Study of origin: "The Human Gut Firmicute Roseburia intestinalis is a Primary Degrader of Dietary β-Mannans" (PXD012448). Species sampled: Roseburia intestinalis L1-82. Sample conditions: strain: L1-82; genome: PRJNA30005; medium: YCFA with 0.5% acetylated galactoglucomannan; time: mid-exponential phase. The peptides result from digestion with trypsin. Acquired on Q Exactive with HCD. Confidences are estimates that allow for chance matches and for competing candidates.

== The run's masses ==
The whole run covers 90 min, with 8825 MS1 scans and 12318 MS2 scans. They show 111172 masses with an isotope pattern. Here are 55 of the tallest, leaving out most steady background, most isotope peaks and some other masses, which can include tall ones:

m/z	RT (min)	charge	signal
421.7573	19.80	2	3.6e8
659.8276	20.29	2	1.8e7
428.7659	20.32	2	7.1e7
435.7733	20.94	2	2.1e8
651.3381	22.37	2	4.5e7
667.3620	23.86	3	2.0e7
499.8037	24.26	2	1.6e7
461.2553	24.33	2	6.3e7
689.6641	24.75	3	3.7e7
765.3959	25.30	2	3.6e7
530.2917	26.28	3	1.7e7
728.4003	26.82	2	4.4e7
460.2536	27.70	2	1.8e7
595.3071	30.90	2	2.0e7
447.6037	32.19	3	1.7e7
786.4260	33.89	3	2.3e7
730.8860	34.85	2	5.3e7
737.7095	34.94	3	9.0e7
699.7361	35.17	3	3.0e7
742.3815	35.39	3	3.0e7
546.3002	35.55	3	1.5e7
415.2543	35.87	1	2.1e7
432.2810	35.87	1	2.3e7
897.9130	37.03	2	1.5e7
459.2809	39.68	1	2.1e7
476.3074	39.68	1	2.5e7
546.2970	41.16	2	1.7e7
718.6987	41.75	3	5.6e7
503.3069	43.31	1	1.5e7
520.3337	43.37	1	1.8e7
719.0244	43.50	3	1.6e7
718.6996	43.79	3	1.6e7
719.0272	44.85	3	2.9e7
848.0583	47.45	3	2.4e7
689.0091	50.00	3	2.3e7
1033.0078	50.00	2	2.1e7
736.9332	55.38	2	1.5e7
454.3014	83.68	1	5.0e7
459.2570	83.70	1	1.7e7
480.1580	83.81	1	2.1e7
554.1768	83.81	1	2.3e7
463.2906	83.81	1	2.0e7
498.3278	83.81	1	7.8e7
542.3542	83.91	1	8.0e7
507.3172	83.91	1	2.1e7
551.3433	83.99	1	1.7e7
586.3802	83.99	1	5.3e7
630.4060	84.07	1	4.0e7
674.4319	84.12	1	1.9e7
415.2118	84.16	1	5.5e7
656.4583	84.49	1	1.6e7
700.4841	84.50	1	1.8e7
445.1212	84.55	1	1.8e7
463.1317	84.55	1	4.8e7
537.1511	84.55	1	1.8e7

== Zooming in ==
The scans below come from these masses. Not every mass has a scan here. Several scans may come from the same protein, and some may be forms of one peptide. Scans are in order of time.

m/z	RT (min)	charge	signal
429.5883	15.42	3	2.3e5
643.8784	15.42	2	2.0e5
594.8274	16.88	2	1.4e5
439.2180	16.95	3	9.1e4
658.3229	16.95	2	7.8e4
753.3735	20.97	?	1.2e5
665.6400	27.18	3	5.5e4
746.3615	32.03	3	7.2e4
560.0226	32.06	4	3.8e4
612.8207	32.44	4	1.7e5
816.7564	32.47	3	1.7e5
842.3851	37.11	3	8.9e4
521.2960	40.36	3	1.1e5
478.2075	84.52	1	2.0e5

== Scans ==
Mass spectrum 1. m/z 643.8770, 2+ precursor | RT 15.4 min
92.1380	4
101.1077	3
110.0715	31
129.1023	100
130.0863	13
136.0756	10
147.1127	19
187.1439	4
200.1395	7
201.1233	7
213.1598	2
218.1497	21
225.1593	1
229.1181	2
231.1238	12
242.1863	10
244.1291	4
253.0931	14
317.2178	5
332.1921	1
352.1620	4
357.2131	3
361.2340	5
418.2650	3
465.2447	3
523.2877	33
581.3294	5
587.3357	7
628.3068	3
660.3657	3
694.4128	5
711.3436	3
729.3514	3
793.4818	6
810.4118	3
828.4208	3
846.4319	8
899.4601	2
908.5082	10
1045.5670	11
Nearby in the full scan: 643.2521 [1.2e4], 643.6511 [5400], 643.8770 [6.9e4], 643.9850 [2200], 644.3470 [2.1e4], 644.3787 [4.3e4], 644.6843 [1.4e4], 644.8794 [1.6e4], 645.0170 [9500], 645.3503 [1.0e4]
Ranking:
1. IKHDVLYTVAK | secure
Peak annotations: 147.1127 y1 +K, 218.1497 y2 +A, 317.2178 y3 +V, 418.2650 y4 +T, 581.3294 y5 +Y, 694.4128 y6 +L, 793.4818 y7 +V, 908.5082 y8 +D, 1045.5670 y9 +H, 523.2877 y9(2+), 587.3357 y10(2+) +K, 242.1863 b2 +IK, 129.1023 y1-H2O, 130.0863 y1-NH3, 200.1395 y2-H2O, 201.1233 y2-NH3, 225.1593 b2-NH3, 361.2340 b3-H2O, 213.1598 internal VL, 253.0931 internal HD, 352.1620 internal HDV, 465.2447 internal HDVL, 101.1077 imm. K, 110.0715 imm. H, 136.0756 imm. Y

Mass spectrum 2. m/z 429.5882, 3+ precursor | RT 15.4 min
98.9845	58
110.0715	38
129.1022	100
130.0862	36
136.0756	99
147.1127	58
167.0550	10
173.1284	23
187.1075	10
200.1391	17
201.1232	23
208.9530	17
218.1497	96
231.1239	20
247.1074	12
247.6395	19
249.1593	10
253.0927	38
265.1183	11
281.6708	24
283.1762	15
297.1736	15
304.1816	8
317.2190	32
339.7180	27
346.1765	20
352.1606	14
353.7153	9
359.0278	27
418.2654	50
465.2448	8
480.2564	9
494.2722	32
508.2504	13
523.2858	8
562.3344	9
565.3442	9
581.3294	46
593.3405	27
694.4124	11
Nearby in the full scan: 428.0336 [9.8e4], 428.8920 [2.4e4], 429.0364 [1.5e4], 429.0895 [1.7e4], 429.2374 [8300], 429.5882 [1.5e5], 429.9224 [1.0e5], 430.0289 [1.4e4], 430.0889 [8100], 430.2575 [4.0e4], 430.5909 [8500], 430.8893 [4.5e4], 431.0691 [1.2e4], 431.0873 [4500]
The same neutral mass as scan 1, at another charge and at about the same time. Recurring here: scan 1's y1, y2, y3, y4, y5, y6 and y9(2+).
Ranking:
1. IKHDVLYTVAK | secure
Peak annotations: 147.1127 y1 +K, 218.1497 y2 +A, 317.2190 y3 +V, 418.2654 y4 +T, 581.3294 y5 +Y, 694.4124 y6 +L, 523.2858 y9(2+) +HDV, 494.2722 b4, 247.6395 b4(2+), 593.3405 b5 +V, 297.1736 b5(2+), 353.7153 b6(2+) +L, 129.1022 y1-H2O, 130.0862 y1-NH3, 200.1391 y2-H2O, 201.1232 y2-NH3, 565.3442 a5, 247.1074 internal YT-H2O, 253.0927 internal HD, 265.1183 internal YT, 352.1606 internal HDV, 465.2448 internal HDVL, 480.2564 internal KHDV, 110.0715 imm. H, 136.0756 imm. Y

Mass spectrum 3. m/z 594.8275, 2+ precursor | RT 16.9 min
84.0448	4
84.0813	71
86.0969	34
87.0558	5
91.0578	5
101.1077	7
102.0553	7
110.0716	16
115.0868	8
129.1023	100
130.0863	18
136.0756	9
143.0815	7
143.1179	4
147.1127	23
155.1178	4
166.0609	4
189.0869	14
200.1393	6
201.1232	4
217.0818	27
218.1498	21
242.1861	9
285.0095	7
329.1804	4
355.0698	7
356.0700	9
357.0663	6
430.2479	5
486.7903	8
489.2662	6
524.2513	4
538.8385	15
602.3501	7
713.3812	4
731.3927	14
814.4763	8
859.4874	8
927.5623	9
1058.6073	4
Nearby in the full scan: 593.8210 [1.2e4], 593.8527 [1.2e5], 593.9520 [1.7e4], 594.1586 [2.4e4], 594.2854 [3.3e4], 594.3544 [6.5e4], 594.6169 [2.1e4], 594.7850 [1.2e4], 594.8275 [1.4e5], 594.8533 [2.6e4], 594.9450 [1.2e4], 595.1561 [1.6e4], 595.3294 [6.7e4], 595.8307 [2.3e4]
Ranking:
1. SELKELAAEAK | secure
Peak annotations: 147.1127 y1 +K, 218.1498 y2 +A, 489.2662 y5 +AAE, 602.3501 y6 +L, 731.3927 y7 +E, 859.4874 y8 +K, 430.2479 y8(2+), 486.7903 y9(2+) +L, 217.0818 b2 +SE, 129.1023 y1-H2O, 130.0863 y1-NH3, 200.1393 y2-H2O, 201.1232 y2-NH3, 329.1804 y3-H2O, 713.3812 y7-H2O, 189.0869 a2, 84.0448 imm. E-H2O, 84.0813 imm. K-NH3, 86.0969 imm. L/I, 101.1077 imm. K, 102.0553 imm. E

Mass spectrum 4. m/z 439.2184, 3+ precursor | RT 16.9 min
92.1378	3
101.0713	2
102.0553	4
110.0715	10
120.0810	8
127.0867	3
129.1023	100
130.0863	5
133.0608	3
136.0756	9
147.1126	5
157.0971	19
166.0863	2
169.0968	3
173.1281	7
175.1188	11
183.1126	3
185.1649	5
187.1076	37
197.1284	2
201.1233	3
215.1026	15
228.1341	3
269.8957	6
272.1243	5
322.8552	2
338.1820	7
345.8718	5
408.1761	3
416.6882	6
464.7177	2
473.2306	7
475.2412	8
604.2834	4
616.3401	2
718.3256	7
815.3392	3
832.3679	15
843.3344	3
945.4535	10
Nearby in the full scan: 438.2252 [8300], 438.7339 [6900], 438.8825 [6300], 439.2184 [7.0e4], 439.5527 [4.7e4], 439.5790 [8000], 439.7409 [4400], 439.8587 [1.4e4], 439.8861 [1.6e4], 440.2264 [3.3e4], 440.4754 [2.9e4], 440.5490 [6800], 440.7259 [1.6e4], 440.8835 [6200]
Ranking:
1. GVDVLNNEHYR | secure
Peak annotations: 175.1188 y1 +R, 338.1820 y2 +Y, 475.2412 y3 +H, 604.2834 y4 +E, 718.3256 y5 +N, 832.3679 y6 +N, 416.6882 y6(2+), 945.4535 y7 +L, 473.2306 y7(2+), 157.0971 b2 +GV, 272.1243 b3 +D, 815.3392 y6-NH3, 408.1761 y6-NH3(2+), 464.7177 y7-NH3(2+), 129.1023 a2, 187.1076 internal VD-CO, 215.1026 internal VD, 228.1341 internal LN, 102.0553 imm. E, 110.0715 imm. H, 136.0756 imm. Y

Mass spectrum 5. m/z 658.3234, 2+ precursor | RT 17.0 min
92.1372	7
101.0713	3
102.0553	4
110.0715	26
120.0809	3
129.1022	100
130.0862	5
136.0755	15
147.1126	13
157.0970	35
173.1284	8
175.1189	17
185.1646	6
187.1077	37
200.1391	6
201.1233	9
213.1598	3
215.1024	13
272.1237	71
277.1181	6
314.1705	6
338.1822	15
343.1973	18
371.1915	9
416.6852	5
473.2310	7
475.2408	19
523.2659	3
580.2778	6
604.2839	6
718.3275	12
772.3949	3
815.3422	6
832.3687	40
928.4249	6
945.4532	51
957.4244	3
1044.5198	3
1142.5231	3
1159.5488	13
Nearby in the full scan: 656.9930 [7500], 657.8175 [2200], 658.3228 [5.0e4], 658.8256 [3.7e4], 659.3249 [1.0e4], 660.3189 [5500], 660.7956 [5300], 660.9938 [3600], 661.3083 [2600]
The same neutral mass as scan 4, at another charge and at about the same time. The peaks in common include that scan's y2, y3, y4, y5, y6, y6(2+), y7 and y7(2+).
Ranking:
1. GVDVLNNEHYR | secure
Peak annotations: 175.1189 y1 +R, 338.1822 y2 +Y, 475.2408 y3 +H, 604.2839 y4 +E, 718.3275 y5 +N, 832.3687 y6 +N, 416.6852 y6(2+), 945.4532 y7 +L, 473.2310 y7(2+), 1044.5198 y8 +V, 1159.5488 y9 +D, 580.2778 y9(2+), 157.0970 b2 +GV, 272.1237 b3 +D, 371.1915 b4 +V, 815.3422 y6-NH3, 928.4249 y7-NH3, 1142.5231 y9-NH3, 129.1022 a2, 343.1973 a4, 185.1646 internal VL-CO, 187.1077 internal VD-CO, 213.1598 internal VL, 215.1024 internal VD, 314.1705 internal VDV, 102.0553 imm. E, 110.0715 imm. H, 136.0755 imm. Y

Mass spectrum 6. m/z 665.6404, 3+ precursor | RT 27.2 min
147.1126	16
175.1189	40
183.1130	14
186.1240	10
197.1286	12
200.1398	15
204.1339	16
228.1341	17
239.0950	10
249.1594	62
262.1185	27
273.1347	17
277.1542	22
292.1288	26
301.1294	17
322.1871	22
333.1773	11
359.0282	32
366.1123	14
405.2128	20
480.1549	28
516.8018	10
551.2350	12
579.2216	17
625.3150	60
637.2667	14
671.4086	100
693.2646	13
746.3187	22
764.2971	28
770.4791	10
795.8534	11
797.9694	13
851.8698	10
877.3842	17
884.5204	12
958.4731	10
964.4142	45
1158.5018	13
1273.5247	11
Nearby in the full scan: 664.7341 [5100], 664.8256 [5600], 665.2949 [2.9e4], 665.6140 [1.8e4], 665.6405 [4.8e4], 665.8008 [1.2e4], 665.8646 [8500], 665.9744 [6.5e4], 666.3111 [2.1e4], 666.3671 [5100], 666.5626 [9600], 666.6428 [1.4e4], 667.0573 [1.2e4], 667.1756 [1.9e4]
Ranking:
1. IYQVAFDGHSLANEC(+57.02)DR | secure
Peak annotations: 175.1189 y1 +R, 579.2216 y4 +EC(+57.02)D, 693.2646 y5 +N, 764.2971 y6 +A, 877.3842 y7 +L, 964.4142 y8 +S, 551.2350 y9(2+) +H, 1158.5018 y10 +G, 1273.5247 y11 +D, 637.2667 y11(2+), 746.3187 y13(2+) +AF, 795.8534 y14(2+) +V, 277.1542 b2 +IY, 405.2128 b3 +Q, 249.1594 a2

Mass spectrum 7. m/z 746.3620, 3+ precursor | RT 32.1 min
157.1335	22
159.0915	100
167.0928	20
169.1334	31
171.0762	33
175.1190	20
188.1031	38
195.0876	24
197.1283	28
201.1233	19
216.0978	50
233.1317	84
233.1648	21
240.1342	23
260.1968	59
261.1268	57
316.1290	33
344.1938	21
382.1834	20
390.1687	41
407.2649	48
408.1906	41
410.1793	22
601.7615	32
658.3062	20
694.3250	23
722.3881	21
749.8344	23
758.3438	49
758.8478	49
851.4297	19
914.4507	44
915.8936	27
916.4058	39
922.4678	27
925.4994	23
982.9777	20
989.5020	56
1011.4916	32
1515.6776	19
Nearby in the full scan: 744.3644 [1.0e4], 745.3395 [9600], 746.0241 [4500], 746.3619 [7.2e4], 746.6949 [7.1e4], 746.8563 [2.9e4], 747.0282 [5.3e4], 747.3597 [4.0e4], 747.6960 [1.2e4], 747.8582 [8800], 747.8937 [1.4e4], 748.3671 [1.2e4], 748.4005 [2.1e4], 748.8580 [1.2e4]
Ranking:
1. NTGHSEYRDAALAEWEFIK | secure
Peak annotations: 260.1968 y2 +IK, 407.2649 y3 +F, 722.3881 y5 +WE, 851.4297 y6 +E, 922.4678 y7 +A, 914.4507 y15(2+), 982.9777 y16(2+) +H, 1011.4916 y17(2+) +G, 216.0978 b2 +NT, 410.1793 b4 +GH, 601.7615 b11(2+), 658.3062 b12(2+) +L, 1515.6776 b14 +AE, 758.3438 b14(2+), 749.8344 b14-NH3(2+), 188.1031 a2, 382.1834 a4, 167.0928 internal GH-CO, 195.0876 internal GH, 316.1290 internal EW, 159.0915 imm. W, 758.8478 b14(2+) 13C

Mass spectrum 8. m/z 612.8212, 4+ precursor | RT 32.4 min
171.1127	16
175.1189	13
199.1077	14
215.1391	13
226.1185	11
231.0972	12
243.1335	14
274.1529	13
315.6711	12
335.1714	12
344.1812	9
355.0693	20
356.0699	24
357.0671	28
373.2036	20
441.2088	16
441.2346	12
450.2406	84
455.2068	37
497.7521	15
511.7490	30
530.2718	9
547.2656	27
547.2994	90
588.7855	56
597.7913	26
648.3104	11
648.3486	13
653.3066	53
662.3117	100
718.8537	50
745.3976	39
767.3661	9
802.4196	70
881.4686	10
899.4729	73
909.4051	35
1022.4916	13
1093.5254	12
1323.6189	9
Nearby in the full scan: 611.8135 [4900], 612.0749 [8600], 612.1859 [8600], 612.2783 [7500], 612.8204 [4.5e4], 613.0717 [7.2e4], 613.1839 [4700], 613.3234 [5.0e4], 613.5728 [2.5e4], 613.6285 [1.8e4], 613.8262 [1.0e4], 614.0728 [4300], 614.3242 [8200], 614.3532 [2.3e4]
Ranking:
1. LEEERDHIATELIPGPTPQFR | secure
Peak annotations: 175.1189 y1 +R, 547.2994 y4 +PQF, 274.1529 y4(2+), 648.3486 y5 +T, 745.3976 y6 +P, 373.2036 y6(2+), 802.4196 y7 +G, 899.4729 y8 +P, 243.1335 b2 +LE, 909.4051 b7, 455.2068 b7(2+), 1022.4916 b8 +I, 511.7490 b8(2+), 1093.5254 b9 +A, 547.2656 b9(2+), 597.7913 b10(2+) +T, 1323.6189 b11 +E, 662.3117 b11(2+), 718.8537 b12(2+) +L, 530.2718 y4-NH3, 315.6711 y5-H2O(2+), 881.4686 y8-H2O, 441.2346 y8-H2O(2+), 588.7855 b10-H2O(2+), 653.3066 b11-H2O(2+), 215.1391 a2, 344.1812 a3, 171.1127 internal PT-CO, 199.1077 internal PT, 226.1185 internal PQ, 231.0972 internal TE

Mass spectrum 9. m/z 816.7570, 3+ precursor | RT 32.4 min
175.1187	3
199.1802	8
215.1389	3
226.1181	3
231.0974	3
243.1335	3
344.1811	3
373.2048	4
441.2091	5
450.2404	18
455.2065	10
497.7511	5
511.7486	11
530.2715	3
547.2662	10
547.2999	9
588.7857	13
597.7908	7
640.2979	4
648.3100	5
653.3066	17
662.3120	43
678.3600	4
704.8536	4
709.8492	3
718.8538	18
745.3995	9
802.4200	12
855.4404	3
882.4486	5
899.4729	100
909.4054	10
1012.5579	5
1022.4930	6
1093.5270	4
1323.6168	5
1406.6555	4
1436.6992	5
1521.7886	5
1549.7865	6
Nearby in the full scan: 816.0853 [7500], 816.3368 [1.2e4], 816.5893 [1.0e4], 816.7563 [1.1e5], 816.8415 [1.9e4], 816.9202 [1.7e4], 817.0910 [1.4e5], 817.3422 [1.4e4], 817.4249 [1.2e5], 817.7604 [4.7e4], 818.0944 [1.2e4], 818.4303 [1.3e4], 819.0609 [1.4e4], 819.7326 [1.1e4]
The same neutral mass as scan 8, at another charge and at about the same time. The peaks in common include that scan's b11(2+), b12(2+), y1, y4, y6, y6(2+), y7 and y8.
Ranking:
1. LEEERDHIATELIPGPTPQFR | secure
Peak annotations: 175.1187 y1 +R, 547.2999 y4 +PQF, 745.3995 y6 +PT, 373.2048 y6(2+), 802.4200 y7 +G, 899.4729 y8 +P, 1012.5579 y9 +I, 243.1335 b2 +LE, 909.4054 b7, 455.2065 b7(2+), 1022.4930 b8 +I, 511.7486 b8(2+), 1093.5270 b9 +A, 547.2662 b9(2+), 597.7908 b10(2+) +T, 1323.6168 b11 +E, 662.3120 b11(2+), 1436.6992 b12 +L, 718.8538 b12(2+), 1549.7865 b13 +I, 530.2715 y4-NH3, 882.4486 y8-NH3, 640.2979 b5-NH3, 588.7857 b10-H2O(2+), 653.3066 b11-H2O(2+), 709.8492 b12-H2O(2+), 215.1389 a2, 344.1811 a3, 1521.7886 a13, 226.1181 internal PQ, 231.0974 internal TE

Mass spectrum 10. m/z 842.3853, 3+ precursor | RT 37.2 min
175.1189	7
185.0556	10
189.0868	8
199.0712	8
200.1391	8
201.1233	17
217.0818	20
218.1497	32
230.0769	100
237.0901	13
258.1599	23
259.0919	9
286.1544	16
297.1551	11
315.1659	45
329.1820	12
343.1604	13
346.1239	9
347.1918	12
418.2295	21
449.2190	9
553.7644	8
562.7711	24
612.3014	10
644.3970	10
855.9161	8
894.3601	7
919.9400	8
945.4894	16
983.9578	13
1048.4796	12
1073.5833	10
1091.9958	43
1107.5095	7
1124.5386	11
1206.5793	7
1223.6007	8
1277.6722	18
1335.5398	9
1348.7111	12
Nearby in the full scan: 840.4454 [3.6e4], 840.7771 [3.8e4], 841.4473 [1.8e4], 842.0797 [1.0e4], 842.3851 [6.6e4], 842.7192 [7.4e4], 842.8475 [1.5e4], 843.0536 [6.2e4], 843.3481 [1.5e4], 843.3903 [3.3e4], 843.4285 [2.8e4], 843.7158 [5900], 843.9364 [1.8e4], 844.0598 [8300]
Ranking:
1. DGGISEEEC(+57.02)EAAGFKGEDLLAEAK | secure
Peak annotations: 218.1497 y2 +AK, 347.1918 y3 +E, 418.2295 y4 +A, 644.3970 y6 +LL, 945.4894 y9 +GED, 1073.5833 y10 +K, 1277.6722 y12 +GF, 1348.7111 y13 +A, 983.9578 y18(2+), 1048.4796 y19(2+) +E, 1091.9958 y20(2+) +S, 230.0769 b3 +DGG, 343.1604 b4 +I, 200.1391 y2-H2O, 201.1233 y2-NH3, 329.1820 y3-H2O, 315.1659 a4, 189.0868 internal SE-CO, 199.0712 internal SE-H2O, 217.0818 internal SE, 259.0919 internal EE, 346.1239 internal SEE

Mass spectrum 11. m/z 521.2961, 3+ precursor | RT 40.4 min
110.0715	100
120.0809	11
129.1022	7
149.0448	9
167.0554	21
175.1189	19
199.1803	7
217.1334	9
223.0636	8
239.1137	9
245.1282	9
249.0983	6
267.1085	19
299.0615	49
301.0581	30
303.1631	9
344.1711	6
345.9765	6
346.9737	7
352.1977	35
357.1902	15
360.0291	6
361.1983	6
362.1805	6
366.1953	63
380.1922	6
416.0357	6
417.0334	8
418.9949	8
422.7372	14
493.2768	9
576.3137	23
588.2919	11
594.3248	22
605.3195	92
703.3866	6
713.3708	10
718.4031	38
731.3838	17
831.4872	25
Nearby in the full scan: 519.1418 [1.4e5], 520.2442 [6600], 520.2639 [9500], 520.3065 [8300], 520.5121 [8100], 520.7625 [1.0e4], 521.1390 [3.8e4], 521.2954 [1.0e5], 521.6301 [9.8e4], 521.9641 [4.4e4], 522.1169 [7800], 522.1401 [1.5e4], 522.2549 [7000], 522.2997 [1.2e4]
Ranking:
1. HELLTHIIPFWR | secure
Peak annotations: 175.1189 y1 +R, 361.1983 y2 +W, 605.3195 y4 +PF, 303.1631 y4(2+), 718.4031 y5 +I, 831.4872 y6 +I, 267.1085 b2 +HE, 380.1922 b3 +L, 493.2768 b4 +L, 594.3248 b5 +T, 731.3838 b6 +H, 366.1953 b6(2+), 422.7372 b7(2+) +I, 344.1711 y2-NH3, 588.2919 y4-NH3, 249.0983 b2-H2O, 362.1805 b3-H2O, 576.3137 b5-H2O, 713.3708 b6-H2O, 357.1902 b6-H2O(2+), 239.1137 a2, 352.1977 a3, 703.3866 a6, 217.1334 internal PF-CO, 245.1282 internal PF, 110.0715 imm. H, 120.0809 imm. F

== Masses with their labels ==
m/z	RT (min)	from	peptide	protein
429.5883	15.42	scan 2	IKHDVLYTVAK	Iron hydrogenase 1 (A0AAQ2Z6R5)
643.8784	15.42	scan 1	IKHDVLYTVAK	Iron hydrogenase 1 (A0AAQ2Z6R5)
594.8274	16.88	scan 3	SELKELAAEAK	ce-ne1
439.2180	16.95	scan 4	GVDVLNNEHYR	ce-ne1
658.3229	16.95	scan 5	GVDVLNNEHYR	ce-ne1
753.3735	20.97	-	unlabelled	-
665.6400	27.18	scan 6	IYQVAFDGHSLANEC(+57.02)DR	ce-ne1
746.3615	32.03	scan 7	NTGHSEYRDAALAEWEFIK	ce-ne1
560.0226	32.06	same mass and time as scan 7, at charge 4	NTGHSEYRDAALAEWEFIK	ce-ne1
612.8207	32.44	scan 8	LEEERDHIATELIPGPTPQFR	Iron hydrogenase 1 (A0AAQ2Z6R5)
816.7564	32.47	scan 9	LEEERDHIATELIPGPTPQFR	Iron hydrogenase 1 (A0AAQ2Z6R5)
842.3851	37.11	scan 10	DGGISEEEC(+57.02)EAAGFKGEDLLAEAK	ce-ne1
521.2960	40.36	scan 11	HELLTHIIPFWR	ce-ne1
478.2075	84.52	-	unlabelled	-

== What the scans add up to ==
- Scans 1, 2, 8 and 9: 2 peptides of Iron hydrogenase 1 (RIL182_02332, A0AAQ2Z6R5). These scans cover residues 10-20 and 27-47 of its 482 residues.
- Scans 3, 4, 5, 6, 7, 10 and 11: 6 peptides of Cellobiose 2-epimerase (ce-ne1, C7G6G3). These scans cover residues 2-24, 71-94, 274-284, 298-314 and 340-358 of its 409 residues.